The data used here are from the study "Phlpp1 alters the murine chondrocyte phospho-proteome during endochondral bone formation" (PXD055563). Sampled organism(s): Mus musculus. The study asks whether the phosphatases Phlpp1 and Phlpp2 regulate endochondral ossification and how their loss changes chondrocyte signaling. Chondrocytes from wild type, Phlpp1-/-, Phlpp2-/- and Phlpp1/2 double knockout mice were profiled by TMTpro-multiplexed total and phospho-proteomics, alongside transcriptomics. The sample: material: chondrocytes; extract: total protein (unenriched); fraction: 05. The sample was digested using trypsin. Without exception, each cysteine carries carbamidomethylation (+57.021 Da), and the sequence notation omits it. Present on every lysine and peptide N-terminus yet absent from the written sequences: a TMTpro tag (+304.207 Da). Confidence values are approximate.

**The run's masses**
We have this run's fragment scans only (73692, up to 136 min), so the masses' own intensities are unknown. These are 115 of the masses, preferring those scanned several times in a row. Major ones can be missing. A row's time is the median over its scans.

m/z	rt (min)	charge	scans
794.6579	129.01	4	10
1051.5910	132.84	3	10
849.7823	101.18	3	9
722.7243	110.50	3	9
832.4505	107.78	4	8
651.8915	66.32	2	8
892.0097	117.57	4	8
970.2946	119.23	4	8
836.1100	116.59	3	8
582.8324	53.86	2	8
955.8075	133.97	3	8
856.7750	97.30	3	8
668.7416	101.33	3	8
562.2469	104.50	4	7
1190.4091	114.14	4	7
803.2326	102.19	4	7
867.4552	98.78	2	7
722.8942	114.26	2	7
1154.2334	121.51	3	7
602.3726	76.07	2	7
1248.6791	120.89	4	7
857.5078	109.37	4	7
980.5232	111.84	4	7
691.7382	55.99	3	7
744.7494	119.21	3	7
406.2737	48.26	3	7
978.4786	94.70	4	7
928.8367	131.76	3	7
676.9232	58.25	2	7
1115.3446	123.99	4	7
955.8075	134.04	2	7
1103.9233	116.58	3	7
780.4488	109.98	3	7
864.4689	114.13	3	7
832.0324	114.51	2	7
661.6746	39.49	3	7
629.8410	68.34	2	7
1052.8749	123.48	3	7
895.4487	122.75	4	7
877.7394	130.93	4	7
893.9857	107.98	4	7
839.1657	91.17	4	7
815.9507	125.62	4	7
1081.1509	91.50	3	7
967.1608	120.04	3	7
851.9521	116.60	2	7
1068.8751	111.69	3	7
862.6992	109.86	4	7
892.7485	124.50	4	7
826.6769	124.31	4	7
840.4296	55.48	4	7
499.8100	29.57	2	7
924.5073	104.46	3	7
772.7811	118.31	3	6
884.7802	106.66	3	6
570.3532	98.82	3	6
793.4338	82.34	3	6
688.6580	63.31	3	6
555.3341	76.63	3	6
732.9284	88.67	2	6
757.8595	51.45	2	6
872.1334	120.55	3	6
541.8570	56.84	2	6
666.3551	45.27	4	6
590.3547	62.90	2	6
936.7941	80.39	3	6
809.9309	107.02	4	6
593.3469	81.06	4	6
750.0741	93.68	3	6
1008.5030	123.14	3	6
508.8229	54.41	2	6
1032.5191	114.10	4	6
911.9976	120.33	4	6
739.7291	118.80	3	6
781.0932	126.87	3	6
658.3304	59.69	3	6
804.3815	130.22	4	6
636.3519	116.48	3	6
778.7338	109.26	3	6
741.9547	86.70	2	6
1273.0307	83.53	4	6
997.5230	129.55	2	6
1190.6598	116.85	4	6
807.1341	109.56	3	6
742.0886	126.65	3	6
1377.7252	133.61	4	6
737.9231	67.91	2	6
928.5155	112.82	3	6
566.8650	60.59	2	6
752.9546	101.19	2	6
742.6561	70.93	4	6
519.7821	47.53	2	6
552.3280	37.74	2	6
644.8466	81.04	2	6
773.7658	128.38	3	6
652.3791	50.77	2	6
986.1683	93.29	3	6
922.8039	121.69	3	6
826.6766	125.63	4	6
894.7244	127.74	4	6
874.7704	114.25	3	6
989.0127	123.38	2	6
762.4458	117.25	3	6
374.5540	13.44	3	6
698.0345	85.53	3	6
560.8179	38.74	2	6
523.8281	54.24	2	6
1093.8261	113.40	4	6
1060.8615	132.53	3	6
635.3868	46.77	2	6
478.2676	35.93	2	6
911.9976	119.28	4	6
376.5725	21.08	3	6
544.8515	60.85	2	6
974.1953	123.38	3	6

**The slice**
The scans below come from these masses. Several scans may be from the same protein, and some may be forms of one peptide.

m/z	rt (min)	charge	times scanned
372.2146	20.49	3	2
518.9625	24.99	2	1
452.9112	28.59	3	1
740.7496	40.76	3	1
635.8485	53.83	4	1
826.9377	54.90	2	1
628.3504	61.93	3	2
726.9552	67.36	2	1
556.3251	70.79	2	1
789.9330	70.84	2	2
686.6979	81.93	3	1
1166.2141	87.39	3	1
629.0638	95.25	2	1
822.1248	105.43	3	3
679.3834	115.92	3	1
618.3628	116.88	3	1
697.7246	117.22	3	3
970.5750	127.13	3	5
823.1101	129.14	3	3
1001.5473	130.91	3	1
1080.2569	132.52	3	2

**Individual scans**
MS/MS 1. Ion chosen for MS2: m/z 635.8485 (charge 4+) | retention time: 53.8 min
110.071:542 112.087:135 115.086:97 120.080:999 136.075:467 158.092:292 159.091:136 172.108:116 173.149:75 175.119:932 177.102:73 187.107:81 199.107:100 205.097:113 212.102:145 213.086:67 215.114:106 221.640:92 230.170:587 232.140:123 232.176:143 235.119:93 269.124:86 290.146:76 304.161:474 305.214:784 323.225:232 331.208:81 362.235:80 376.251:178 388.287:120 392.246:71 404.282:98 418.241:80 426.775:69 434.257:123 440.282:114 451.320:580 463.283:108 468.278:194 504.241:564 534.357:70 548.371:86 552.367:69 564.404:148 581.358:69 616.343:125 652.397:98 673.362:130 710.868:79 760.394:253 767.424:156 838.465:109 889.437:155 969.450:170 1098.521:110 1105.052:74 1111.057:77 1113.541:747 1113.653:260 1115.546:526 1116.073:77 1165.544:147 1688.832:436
Best hit: KDVGRPNFEESGPTSVGR
Estimated probability: 99%
From: GRB10-interacting GYF protein 2 (Gigyf2, Q6Y7W8)
Marked peaks:
112.087: imm(R-NH3)
120.080: imm(F)
158.092: y1-NH3
175.119: y1
215.114: y2-NH3
232.140: y2
305.214: tag ion
331.208: y3
418.241: y4
426.775: b2^2+
616.343: y6
673.362: y7
760.394: y8
889.437: y9
1165.544: y11
1688.832: y16

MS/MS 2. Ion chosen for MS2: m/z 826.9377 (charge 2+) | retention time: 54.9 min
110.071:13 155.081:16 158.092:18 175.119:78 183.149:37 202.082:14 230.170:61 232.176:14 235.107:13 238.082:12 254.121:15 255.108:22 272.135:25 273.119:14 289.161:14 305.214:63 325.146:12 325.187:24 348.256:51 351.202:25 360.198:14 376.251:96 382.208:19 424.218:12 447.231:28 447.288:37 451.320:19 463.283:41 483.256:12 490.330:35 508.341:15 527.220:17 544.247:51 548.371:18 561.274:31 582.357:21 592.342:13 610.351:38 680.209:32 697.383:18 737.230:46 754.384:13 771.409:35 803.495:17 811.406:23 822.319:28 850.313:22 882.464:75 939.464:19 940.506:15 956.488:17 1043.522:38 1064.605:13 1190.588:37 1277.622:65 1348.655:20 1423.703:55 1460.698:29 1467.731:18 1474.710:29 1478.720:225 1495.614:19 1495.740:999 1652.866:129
Best hit: ASFSQGPINSANR
Estimated probability: 99%
From: Acyl-protein thioesterase 1 (Lypla1, P97823)
Marked peaks:
158.092: y1-NH3
175.119: y1
255.108: int(SQG-H2O)
272.135: y2-NH3
273.119: int(SQG)
289.161: y2
305.214: tag ion
325.187: int(PIN)
348.256: a1
360.198: y3
376.251: b1
382.208: int(GPIN)
447.231: y4
463.283: b2
483.256: int(PINSA)
544.247: y5-NH3
561.274: y5
582.357: a3
592.342: b3-H2O
610.351: b3
697.383: b4
754.384: y7-NH3
771.409: y7
811.406: y8-NH3
882.464: b6
939.464: y9-NH3
956.488: y9
1043.522: y10
1190.588: y11
1277.622: y12
1652.866: precursor

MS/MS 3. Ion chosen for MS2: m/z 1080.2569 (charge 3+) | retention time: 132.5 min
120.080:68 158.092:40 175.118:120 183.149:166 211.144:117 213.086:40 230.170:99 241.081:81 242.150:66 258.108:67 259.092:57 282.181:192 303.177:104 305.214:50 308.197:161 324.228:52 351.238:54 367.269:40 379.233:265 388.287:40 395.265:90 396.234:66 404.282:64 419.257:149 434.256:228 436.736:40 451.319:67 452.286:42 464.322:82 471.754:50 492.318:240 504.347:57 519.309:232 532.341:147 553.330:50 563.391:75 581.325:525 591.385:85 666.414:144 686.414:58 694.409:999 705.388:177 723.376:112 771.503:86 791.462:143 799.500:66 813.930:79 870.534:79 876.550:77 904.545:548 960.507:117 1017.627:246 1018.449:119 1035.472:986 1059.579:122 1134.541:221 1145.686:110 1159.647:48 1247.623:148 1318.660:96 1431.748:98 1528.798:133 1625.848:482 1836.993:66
Best hit: EFLPILQEEPLPPLALVPFTEEEQR
Estimated probability: 99%
From: GRB10-interacting GYF protein 2 (Gigyf2, Q6Y7W8)
Marked peaks:
120.080: imm(F)
158.092: y1-NH3
175.118: y1
183.149: int(LP-CO)
211.144: int(LP)
241.081: int(EE-H2O)
242.150: int(LQ)
258.108: int(QE)
259.092: int(EE)
282.181: int(PLA)
303.177: y2
305.214: tag ion
308.197: int(PLP)
324.228: int(LPI)
379.233: int(PPLA)
395.265: int(PLAL)
434.256: b1
452.286: int(PILQ)
492.318: int(PPLAL)
553.330: a2
581.325: b2
591.385: int(PPLALV)
666.414: a3
694.409: b3
791.462: b4
876.550: a5
904.545: b5
1017.627: b6
1018.449: y8-NH3
1035.472: y8
1134.541: y9
1145.686: b7
1247.623: y10
1318.660: y11
1431.748: y12
1528.798: y13
1625.848: y14

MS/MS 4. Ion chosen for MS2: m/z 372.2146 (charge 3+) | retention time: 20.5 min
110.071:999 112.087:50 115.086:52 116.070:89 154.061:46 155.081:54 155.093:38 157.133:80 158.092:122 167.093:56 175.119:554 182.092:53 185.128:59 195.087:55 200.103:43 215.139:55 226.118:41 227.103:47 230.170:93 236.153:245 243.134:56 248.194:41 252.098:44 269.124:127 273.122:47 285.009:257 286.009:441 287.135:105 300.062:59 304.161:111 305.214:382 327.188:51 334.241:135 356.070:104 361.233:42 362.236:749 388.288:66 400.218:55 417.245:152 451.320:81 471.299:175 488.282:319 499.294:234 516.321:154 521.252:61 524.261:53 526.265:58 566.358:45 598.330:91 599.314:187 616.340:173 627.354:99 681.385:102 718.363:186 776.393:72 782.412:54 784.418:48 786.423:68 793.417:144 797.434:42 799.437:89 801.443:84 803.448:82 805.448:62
Best hit: GHQALER
Estimated probability: 99%
From: Pre-mRNA-splicing factor CWC22 homolog (Cwc22, Q8C5N3)
Marked peaks:
110.071: imm(H)
112.087: imm(R-NH3)
157.133: int(AL-CO)
158.092: y1-NH3
175.119: y1
185.128: int(AL)
200.103: int(QA)
215.139: int(LE-CO)
243.134: int(LE)
287.135: y2-NH3
304.161: y2
305.214: tag ion
334.241: a1
362.236: b1
400.218: y3-NH3
417.245: y3
471.299: a2
488.282: y4
499.294: b2
598.330: y5-H2O
599.314: y5-NH3
616.340: y5
627.354: b3

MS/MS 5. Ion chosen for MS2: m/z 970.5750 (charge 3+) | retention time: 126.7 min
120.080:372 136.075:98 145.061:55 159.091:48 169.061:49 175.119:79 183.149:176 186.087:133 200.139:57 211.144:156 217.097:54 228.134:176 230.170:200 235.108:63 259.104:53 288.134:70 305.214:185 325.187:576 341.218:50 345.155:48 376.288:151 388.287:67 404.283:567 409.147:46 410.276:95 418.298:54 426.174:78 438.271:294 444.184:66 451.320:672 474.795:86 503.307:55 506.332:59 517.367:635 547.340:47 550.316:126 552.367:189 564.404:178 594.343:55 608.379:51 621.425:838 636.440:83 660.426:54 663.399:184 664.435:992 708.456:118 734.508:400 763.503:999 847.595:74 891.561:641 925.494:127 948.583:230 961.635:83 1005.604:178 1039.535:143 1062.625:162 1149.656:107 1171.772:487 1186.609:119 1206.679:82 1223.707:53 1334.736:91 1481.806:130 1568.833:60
Best hit: VIFVQGGGSGQFSAVPLNLIGLK
Estimated probability: 99%
From: Phosphoserine aminotransferase (Psat1, Q99K85)
Marked peaks:
120.080: imm(F)
145.061: int(GS)
183.149: int(PL-CO)
186.087: int(QG)
200.139: int(VQ-CO)
211.144: int(PL)
217.097: int(FS-H2O)
228.134: int(VQ)
235.108: int(FS)
259.104: int(GGGS)
305.214: tag ion
325.187: int(PLN)
341.218: int(LNL)
376.288: a1
404.283: b1
438.271: int(PLNL)
451.320: y1
517.367: b2
564.404: y2
608.379: int(PLNLIG)
621.425: y3
636.440: a3
664.435: b3
734.508: y4
763.503: b4
847.595: y5
891.561: b5
948.583: b6
961.635: y6
1005.604: b7
1062.625: b8
1149.656: b9
1171.772: y8
1206.679: b10
1334.736: b11
1481.806: b12
1568.833: b13

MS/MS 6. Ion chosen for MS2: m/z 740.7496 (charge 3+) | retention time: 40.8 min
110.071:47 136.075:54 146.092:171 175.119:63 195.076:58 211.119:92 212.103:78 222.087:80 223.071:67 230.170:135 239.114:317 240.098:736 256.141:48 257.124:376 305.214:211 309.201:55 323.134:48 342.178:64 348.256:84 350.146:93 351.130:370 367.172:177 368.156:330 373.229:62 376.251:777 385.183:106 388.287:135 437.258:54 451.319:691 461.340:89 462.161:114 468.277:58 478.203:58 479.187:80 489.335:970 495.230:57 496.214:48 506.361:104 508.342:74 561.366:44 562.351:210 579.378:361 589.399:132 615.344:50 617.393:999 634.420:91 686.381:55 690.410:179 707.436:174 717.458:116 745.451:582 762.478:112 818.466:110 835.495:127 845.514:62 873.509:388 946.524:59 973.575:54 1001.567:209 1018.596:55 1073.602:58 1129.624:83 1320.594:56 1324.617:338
Best hit: ALQQQQQQQQQQK
Estimated probability: 99%
From: GRB10-interacting GYF protein 2 (Gigyf2, Q6Y7W8)
Marked peaks:
257.124: int(QQ)
305.214: tag ion
348.256: a1
376.251: b1
385.183: int(QQQ)
451.319: y1
461.340: a2
489.335: b2
561.366: y2-H2O
562.351: y2-NH3
579.378: y2
589.399: a3
617.393: b3
690.410: y3-NH3
707.436: y3
717.458: a4
745.451: b4
818.466: y4-NH3
835.495: y4
845.514: a5
873.509: b5
946.524: y5-NH3
973.575: a6
1001.567: b6
1129.624: b7

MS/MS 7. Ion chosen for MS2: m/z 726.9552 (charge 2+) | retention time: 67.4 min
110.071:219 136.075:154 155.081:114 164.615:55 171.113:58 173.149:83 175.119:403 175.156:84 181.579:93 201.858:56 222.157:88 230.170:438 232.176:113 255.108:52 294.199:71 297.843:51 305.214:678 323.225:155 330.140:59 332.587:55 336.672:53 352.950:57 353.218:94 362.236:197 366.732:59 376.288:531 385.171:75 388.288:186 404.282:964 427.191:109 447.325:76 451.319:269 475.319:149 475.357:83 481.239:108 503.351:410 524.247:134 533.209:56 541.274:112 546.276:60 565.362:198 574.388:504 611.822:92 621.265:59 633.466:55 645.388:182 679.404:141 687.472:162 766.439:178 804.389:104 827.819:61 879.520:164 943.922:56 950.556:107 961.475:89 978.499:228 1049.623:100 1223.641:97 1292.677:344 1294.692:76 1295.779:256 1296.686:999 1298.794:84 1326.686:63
Best hit: VVALSNNK
Estimated probability: 99%
From: Erbin (Erbin, Q80TH2)
Marked peaks:
305.214: tag ion
376.288: a1
404.282: b1
451.319: y1
475.357: a2
503.351: b2
565.362: y2
574.388: b3
679.404: y3
687.472: b4
766.439: y4
879.520: y5
950.556: y6
1049.623: y7

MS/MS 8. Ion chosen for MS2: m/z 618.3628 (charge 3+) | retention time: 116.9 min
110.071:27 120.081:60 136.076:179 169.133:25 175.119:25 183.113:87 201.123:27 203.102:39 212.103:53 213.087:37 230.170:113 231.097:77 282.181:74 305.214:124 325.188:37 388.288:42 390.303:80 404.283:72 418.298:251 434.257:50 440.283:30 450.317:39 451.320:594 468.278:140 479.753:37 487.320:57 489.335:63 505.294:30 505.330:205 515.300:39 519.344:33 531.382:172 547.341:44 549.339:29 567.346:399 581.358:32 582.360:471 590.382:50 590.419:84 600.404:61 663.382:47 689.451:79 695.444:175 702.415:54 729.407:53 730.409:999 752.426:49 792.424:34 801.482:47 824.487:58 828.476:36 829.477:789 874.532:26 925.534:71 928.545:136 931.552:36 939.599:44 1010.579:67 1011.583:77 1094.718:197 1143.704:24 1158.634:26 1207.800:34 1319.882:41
Best hit: YVYVVTELMK
Estimated probability: 99%
From: Ribosomal protein S6 kinase alpha-3 (Rps6ka3, P18654)
Marked peaks:
136.076: imm(Y)
183.113: int(VT-H2O)
201.123: int(VT)
203.102: int(TE-CO)
213.087: int(TE-H2O)
231.097: int(TE)
305.214: tag ion
440.283: a1
451.320: y1
468.278: b1
549.339: b2-H2O
567.346: b2
582.360: y2
695.444: y3
702.415: a3
730.409: b3
801.482: a4
824.487: y4
829.477: b4
925.534: y5
928.545: b5
1011.583: b6-H2O
1158.634: b7

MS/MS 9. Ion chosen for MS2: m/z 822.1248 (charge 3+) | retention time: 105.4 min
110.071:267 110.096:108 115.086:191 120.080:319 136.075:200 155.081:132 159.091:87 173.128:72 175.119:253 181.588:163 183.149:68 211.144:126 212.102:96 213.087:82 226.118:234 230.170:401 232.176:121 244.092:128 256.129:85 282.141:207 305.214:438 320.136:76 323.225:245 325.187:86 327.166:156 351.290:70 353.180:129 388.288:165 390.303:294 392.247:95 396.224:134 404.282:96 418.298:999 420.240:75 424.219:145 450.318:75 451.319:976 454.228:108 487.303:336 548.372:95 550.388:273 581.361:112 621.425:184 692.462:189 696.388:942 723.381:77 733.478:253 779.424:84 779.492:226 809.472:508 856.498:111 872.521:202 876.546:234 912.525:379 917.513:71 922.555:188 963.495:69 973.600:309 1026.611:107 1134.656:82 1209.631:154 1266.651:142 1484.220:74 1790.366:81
Best hit: IYDILGDDGPQPPSAAVK
Estimated probability: 99%
From: Erbin (Erbin, Q80TH2)
Marked peaks:
136.075: imm(Y)
155.081: int(GP)
226.118: int(PQ)
256.129: int(PSA)
305.214: tag ion
327.166: int(PSAA)
353.180: int(PPSA)
390.303: a1
418.298: b1
424.219: int(PPSAA)
451.319: y1
487.303: y7^2+
550.388: y2
581.361: b2
621.425: y3
692.462: y4
696.388: b3
779.492: y5
809.472: b4
876.546: y6
922.555: b5
973.600: y7
1209.631: b8
1266.651: b9

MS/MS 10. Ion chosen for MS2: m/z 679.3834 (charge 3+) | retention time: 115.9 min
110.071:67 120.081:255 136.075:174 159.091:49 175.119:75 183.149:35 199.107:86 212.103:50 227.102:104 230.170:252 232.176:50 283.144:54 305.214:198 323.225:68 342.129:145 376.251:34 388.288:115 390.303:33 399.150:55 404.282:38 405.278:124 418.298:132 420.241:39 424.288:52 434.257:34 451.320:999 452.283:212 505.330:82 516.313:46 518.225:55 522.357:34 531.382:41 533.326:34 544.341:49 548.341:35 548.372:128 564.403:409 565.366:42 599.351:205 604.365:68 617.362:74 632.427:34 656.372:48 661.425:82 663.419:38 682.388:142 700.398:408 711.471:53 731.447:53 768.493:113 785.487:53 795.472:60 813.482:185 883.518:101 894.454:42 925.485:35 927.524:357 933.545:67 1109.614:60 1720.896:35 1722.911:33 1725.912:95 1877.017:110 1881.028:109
Best hit: FFTINPEDGFIK
Estimated probability: 99%
From: Cadherin-11 (Cdh11, P55288)
Marked peaks:
120.081: imm(F)
199.107: int(PE-CO)
212.103: int(NP)
227.102: int(PE)
305.214: tag ion
342.129: int(PED)
399.150: int(PEDG)
424.288: a1
451.320: y1
452.283: b1
564.403: y2
599.351: b2
682.388: b3-H2O
700.398: b3
711.471: y3
768.493: y4
785.487: a4
795.472: b4-H2O
813.482: b4
883.518: y5
927.524: b5
1109.614: y7

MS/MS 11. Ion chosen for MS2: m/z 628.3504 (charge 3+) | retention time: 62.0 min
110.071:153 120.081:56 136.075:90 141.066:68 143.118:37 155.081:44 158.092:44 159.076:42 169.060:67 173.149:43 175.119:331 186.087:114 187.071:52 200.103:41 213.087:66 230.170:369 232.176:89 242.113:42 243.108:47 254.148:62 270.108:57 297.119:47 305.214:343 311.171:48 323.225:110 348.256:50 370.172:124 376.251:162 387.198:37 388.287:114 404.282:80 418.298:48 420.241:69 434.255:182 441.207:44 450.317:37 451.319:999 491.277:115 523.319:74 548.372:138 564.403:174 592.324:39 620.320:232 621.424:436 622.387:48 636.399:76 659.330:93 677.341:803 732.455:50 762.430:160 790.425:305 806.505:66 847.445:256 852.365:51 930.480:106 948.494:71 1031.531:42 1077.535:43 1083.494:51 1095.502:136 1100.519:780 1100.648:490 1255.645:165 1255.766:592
Best hit: EGEGLGTEGQGIK
Estimated probability: 99%
From: SURP and G-patch domain-containing protein 1 (Sugp1, Q8CH02)
Marked peaks:
243.108: int(GQG)
305.214: tag ion
434.255: b1
451.319: y1
491.277: b2
564.403: y2
592.324: a3
620.320: b3
621.424: y3
659.330: b4-H2O
677.341: b4
732.455: y4-NH3
762.430: a5
790.425: b5
806.505: y5
847.445: b6
930.480: b7-H2O
948.494: b7
1077.535: b8

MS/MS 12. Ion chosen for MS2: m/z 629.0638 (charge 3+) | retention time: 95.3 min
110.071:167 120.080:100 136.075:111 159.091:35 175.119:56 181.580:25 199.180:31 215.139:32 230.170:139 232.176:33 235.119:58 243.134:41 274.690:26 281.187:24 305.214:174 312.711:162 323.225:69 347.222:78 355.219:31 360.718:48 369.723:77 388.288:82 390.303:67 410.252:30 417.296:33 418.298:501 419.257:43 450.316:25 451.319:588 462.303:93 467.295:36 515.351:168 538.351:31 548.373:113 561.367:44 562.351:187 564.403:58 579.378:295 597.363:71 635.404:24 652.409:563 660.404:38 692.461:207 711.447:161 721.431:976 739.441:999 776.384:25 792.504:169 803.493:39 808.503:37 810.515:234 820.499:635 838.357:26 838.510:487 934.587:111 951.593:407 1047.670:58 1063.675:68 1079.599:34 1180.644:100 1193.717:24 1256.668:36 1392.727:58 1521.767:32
Best hit: LPHSVLLEIQK
Estimated probability: 99%
From: Phosphoserine aminotransferase (Psat1, Q99K85)
Marked peaks:
110.071: imm(H)
215.139: int(LE-CO)
235.119: int(PH)
243.134: int(LE)
305.214: tag ion
390.303: a1
418.298: b1
451.319: y1
467.295: b6-H2O^2+
515.351: b2
561.367: y2-H2O
562.351: y2-NH3
579.378: y2
597.363: b8^2+
652.409: b3
692.461: y3
711.447: a4
721.431: b4-H2O
739.441: b4
803.493: y4-H2O
810.515: a5
820.499: b5-H2O
838.510: b5
934.587: y5
951.593: b6
1047.670: y6
1193.717: b8

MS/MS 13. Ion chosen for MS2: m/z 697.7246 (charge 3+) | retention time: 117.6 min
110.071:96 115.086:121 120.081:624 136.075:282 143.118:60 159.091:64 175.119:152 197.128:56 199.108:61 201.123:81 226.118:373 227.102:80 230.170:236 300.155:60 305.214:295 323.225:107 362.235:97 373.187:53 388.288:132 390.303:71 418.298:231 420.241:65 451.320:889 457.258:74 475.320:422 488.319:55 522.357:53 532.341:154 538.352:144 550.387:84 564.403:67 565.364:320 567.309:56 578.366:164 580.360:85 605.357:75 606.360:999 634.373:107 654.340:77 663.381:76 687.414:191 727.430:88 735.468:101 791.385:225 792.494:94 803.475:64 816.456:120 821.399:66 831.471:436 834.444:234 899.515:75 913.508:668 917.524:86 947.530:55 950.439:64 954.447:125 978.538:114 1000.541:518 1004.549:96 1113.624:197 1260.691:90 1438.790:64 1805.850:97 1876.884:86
Best hit: LGMPQFLSPEAQSLLR
Estimated probability: 99%
From: Ribosomal protein S6 kinase alpha-3 (Rps6ka3, P18654)
Marked peaks:
120.081: imm(F)
175.119: y1
199.108: int(PE-CO)
201.123: int(LS)
226.118: int(PQ)
227.102: int(PE)
305.214: tag ion
373.187: int(PQF)
390.303: a1
418.298: b1
457.258: y8^2+
475.320: b2
488.319: y4
578.366: a3
606.360: b3
687.414: y6
803.475: a5
816.456: y7
831.471: b5
913.508: y8
978.538: b6
1000.541: y9
1113.624: y10
1260.691: y11

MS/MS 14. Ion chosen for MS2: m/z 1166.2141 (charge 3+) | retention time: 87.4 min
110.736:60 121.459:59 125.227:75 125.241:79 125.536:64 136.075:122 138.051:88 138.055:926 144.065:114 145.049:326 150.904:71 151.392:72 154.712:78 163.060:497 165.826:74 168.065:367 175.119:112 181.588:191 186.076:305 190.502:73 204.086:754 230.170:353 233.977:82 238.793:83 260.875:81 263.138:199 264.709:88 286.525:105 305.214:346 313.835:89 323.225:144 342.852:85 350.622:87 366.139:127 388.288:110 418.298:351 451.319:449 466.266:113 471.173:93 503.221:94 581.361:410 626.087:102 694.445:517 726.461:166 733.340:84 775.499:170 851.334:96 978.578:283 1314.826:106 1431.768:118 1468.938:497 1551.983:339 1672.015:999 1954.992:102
Best hit: not identified

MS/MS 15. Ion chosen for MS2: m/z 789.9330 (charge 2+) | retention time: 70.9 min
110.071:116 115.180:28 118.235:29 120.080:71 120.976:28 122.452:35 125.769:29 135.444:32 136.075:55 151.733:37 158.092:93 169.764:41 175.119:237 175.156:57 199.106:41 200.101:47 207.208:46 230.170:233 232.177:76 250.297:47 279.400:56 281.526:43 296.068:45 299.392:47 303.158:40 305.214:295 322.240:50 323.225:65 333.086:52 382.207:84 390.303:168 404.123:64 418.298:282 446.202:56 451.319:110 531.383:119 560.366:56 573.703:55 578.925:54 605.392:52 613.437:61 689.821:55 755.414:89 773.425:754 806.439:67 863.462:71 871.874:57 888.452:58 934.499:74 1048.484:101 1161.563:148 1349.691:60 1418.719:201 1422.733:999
Best hit: IICDGAASIQAR
Estimated probability: 99%
From: Interferon-related developmental regulator 1 (Ifrd1, P19182)
Marked peaks:
158.092: y1-NH3
175.119: y1
200.101: int(GAA)
305.214: tag ion
333.086: int(CDG)
390.303: a1
404.123: int(CDGA)
418.298: b1
531.383: b2
755.414: y8-H2O
773.425: y8
806.439: b4
863.462: b5
888.452: y9
934.499: b6
1048.484: y10
1161.563: y11

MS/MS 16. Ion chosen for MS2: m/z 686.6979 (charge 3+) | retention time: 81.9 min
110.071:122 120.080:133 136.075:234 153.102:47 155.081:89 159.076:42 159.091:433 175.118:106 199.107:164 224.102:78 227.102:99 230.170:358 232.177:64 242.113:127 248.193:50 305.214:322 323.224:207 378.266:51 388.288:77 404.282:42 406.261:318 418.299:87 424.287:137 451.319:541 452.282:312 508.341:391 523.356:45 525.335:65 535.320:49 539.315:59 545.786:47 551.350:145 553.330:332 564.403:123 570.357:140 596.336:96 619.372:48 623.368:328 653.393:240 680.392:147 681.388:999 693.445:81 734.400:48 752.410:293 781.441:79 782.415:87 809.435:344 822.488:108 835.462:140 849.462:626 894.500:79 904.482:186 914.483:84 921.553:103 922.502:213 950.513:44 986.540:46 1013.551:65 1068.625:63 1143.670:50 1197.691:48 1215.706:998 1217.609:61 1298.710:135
Best hit: TFQPGSWTPEDGK
Estimated probability: 99%
From: NADH dehydrogenase [ubiquinone] 1 alpha subcomplex assembly factor 2 (Ndufaf2, Q59J78)
Marked peaks:
120.080: imm(F)
155.081: int(PG)
159.091: imm(W)
199.107: int(TP)
224.102: int(PGS-H2O)
227.102: int(PE)
242.113: int(PGS)
305.214: tag ion
378.266: a1
406.261: b1
451.319: y1
508.341: y2
525.335: a2
535.320: b2-H2O
553.330: b2
623.368: y3
653.393: a3
681.388: b3
734.400: y4-H2O
752.410: y4
835.462: b5
849.462: y5
894.500: a6
904.482: b6-H2O
922.502: b6
950.513: y6

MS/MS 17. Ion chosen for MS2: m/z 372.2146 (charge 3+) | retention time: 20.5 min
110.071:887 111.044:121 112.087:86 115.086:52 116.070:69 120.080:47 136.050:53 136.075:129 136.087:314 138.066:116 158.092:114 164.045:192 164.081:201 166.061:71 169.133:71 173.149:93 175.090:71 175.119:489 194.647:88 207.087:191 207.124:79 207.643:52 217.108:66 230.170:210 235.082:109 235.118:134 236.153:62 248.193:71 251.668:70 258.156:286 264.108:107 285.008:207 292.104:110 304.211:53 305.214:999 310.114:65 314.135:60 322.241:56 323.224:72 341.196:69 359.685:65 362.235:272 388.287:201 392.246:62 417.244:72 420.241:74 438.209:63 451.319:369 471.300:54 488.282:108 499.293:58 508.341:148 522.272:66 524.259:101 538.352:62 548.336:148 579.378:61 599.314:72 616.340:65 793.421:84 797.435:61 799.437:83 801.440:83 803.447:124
The same precursor as scan 4 and at about the same time. Shared peaks include that scan's b1, b2, y1, y3, y4 and y5.
Best hit: GHQALER
Estimated probability: 95%
From: Pre-mRNA-splicing factor CWC22 homolog (Cwc22, Q8C5N3)
Marked peaks:
110.071: imm(H)
112.087: imm(R-NH3)
158.092: y1-NH3
175.119: y1
305.214: tag ion
362.235: b1
417.244: y3
471.300: a2
488.282: y4
499.293: b2
599.314: y5-NH3
616.340: y5

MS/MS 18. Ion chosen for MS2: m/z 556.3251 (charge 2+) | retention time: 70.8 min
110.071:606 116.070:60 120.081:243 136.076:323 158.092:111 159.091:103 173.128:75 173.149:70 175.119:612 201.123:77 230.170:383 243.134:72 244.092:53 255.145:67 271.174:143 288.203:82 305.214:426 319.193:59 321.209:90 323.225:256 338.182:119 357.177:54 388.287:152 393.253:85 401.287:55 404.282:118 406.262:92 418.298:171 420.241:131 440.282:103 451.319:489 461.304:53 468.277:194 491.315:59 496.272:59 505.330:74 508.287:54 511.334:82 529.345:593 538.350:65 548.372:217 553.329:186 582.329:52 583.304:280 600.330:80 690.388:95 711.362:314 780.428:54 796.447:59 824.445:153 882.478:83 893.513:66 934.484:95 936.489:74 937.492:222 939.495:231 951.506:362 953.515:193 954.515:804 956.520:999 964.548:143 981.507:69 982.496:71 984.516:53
Best hit: DGSFLIR
Estimated probability: 85%
Alternatives: another sequence or form (15%)
From: B-cell linker protein (Blnk, Q9QUN3)
Marked peaks:
120.081: imm(F)
158.092: y1-NH3
175.119: y1
271.174: y2-NH3
288.203: y2
305.214: tag ion
401.287: y3
420.241: b1
711.362: b4
796.447: a5
824.445: b5

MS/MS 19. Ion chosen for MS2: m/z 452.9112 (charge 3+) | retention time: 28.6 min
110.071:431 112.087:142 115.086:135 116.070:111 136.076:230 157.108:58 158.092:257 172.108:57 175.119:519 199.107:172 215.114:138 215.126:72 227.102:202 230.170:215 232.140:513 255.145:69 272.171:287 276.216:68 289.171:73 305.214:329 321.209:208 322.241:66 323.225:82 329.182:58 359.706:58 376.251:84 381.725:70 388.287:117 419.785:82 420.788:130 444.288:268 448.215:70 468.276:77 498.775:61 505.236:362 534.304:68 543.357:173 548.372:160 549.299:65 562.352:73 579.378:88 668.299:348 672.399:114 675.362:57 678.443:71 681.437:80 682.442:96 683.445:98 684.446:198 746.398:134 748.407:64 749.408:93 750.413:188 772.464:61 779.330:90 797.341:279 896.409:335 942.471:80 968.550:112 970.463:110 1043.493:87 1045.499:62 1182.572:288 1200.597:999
Best hit: RVEYGSEGR
Estimated probability: 99%
From: Fibroblast growth factor receptor-like 1 (Fgfrl1, Q91V87)
Marked peaks:
112.087: imm(R-NH3)
136.076: imm(Y)
157.108: y1-H2O
158.092: y1-NH3
175.119: y1
215.114: y2-NH3
232.140: y2
305.214: tag ion
448.215: y4
498.775: b6^2+
505.236: y5
543.357: b2-NH3
668.299: y6
672.399: b3-NH3
779.330: y7-H2O
797.341: y7
896.409: y8

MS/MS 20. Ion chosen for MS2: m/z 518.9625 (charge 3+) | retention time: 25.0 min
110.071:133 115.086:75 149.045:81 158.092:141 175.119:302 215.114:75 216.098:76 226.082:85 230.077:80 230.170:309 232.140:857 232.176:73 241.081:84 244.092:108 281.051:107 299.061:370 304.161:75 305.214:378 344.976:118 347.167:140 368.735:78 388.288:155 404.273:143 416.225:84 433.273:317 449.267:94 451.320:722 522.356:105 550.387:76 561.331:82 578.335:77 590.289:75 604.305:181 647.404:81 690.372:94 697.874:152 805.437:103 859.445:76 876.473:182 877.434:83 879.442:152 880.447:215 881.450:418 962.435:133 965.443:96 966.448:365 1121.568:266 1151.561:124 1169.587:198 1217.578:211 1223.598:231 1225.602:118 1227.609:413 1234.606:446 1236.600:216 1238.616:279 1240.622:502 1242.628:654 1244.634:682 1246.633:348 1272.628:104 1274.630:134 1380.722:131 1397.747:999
Best hit: QQEEERK
Estimated probability: 90%
From: GRB10-interacting GYF protein 2 (Gigyf2, Q6Y7W8) (or a close relative)
Marked peaks:
305.214: tag ion
368.735: y3^2+
433.273: b1
451.320: y1
561.331: b2
690.372: b3

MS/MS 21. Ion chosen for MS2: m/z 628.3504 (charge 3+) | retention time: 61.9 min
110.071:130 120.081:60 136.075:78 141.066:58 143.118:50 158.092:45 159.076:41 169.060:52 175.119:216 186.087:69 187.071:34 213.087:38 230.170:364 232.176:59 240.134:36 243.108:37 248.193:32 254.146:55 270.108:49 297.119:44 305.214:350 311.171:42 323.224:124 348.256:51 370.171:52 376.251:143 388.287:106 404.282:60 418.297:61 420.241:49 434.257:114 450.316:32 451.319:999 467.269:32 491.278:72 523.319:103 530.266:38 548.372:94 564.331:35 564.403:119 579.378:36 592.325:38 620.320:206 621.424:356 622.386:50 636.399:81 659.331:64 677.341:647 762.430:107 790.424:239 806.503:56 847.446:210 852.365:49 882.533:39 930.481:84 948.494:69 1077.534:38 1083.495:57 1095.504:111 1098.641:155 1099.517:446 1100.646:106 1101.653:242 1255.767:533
Same precursor as scan 11 and at about the same time. Recurring here: scan 11's b5, b6, b7, b8, y1, y2, y3 and y5.
Best hit: EGEGLGTEGQGIK
Estimated probability: 99%
From: SURP and G-patch domain-containing protein 1 (Sugp1, Q8CH02)
Marked peaks:
141.066: int(GT-H2O)
158.092: int(GQ-CO)
159.076: int(GT)
169.060: int(GE-H2O)
186.087: int(GQ)
187.071: int(GE)
243.108: int(GQG)
305.214: tag ion
434.257: b1
451.319: y1
491.278: b2
564.403: y2
592.325: a3
620.320: b3
621.424: y3
659.331: b4-H2O
677.341: b4
762.430: a5
790.424: b5
806.503: y5
847.446: b6
930.481: b7-H2O
948.494: b7
1077.534: b8

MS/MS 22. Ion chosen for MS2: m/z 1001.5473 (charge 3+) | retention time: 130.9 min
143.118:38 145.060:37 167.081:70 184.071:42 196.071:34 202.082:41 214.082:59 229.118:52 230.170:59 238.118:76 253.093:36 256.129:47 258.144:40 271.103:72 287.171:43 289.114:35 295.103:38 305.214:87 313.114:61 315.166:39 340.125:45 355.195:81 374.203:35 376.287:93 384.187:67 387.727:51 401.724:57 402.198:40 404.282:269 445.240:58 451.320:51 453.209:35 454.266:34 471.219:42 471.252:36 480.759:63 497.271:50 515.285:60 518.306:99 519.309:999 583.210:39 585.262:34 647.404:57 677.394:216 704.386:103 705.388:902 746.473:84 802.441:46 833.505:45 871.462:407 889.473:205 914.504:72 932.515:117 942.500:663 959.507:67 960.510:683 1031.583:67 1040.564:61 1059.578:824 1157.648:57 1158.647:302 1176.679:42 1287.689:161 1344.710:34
Best hit: TALGVSELTVTDLFQAIDQEDK isolated at M+1
Estimated probability: 40%
Alternatives: another sequence or form (60%)
From: Lysophosphatidylcholine acyltransferase 1 (Lpcat1, Q3TFD2), if the peptide is right
Marked peaks:
305.214: tag ion
451.320: y1
647.404: b4
746.473: b5
833.505: b6
1176.679: b9

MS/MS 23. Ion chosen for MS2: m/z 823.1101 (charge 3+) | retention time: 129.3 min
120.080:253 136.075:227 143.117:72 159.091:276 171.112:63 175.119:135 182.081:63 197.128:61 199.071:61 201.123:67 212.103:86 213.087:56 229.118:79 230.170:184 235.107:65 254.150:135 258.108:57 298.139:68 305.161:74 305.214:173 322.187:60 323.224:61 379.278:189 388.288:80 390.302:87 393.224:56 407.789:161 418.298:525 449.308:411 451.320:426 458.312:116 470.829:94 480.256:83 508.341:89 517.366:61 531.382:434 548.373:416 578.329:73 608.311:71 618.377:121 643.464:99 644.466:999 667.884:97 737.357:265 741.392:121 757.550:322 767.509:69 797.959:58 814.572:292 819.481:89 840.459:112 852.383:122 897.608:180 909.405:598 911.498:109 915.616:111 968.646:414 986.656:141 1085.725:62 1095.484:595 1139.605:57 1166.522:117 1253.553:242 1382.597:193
Best hit: ILLLGTAVESAWGDEQSAFR
Estimated probability: 99%
From: Gap junction alpha-1 protein (Gja1, P23242)
Marked peaks:
120.080: imm(F)
143.117: int(LG-CO)
159.091: imm(W)
171.112: int(LG)
175.119: y1
201.123: int(VE-CO)
229.118: int(VE)
258.108: int(EQ)
305.161: y2-NH3
305.214: tag ion
322.187: y2
390.302: a1
393.224: y3
418.298: b1
480.256: y4
531.382: b2
608.311: y5
644.466: b3
737.357: y6
757.550: b4
814.572: b5
852.383: y7
897.608: b6-H2O
909.405: y8
915.616: b6
968.646: b7-H2O
986.656: b7
1085.725: b8
1095.484: y9
1166.522: y10
1253.553: y11
1382.597: y12

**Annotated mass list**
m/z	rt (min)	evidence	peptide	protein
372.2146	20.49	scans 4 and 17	GHQALER	Cwc22
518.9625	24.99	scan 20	QQEEERK	Gigyf2 (or a close relative)
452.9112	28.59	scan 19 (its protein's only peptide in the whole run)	RVEYGSEGR	Fgfrl1 (rests on one peptide)
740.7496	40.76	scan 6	ALQQQQQQQQQQK	Gigyf2
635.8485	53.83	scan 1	KDVGRPNFEESGPTSVGR	Gigyf2
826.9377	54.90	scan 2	ASFSQGPINSANR	Lypla1
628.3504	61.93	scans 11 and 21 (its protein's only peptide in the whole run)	EGEGLGTEGQGIK	Sugp1 (rests on one peptide)
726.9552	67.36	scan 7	VVALSNNK	Erbin
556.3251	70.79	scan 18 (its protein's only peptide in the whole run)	DGSFLIR	Blnk (rests on one peptide)
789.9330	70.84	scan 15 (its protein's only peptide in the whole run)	IICDGAASIQAR	Ifrd1 (rests on one peptide)
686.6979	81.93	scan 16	TFQPGSWTPEDGK	Ndufaf2
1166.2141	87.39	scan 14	unknown	-
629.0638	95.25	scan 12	LPHSVLLEIQK	Psat1
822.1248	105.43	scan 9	IYDILGDDGPQPPSAAVK	Erbin
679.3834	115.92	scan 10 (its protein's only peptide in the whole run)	FFTINPEDGFIK	Cdh11 (rests on one peptide)
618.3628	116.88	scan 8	YVYVVTELMK	Rps6ka3
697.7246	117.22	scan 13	LGMPQFLSPEAQSLLR	Rps6ka3
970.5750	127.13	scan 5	VIFVQGGGSGQFSAVPLNLIGLK	Psat1
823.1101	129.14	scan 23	ILLLGTAVESAWGDEQSAFR	Gja1
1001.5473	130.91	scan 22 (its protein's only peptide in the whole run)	TALGVSELTVTDLFQAIDQEDK isolated at M+1 (only a guess)	Lpcat1, if the peptide is right (rests on one peptide)
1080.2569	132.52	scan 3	EFLPILQEEPLPPLALVPFTEEEQR	Gigyf2

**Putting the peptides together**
- Scans 1, 3, 6 and 20: 4 peptides of GRB10-interacting GYF protein 2 (Gigyf2, Q6Y7W8). These scans cover residues 66-90, 176-193, 773-779 and 975-987 of its 1291 residues. 1 of the peptides could also come from a close relative.
- Scans 5 and 12: 2 peptides of Phosphoserine aminotransferase (Psat1, Q99K85). These scans cover residues 17-27 and 72-94 of its 370 residues.
- Scans 7 and 9: 2 peptides of Erbin (Erbin, Q80TH2). These scans cover residues 623-630 and 880-897 of its 1402 residues.
- Scans 8 and 13: 2 peptides of Ribosomal protein S6 kinase alpha-3 (Rps6ka3, P18654). These scans cover residues 285-300 and 488-497 of its 740 residues.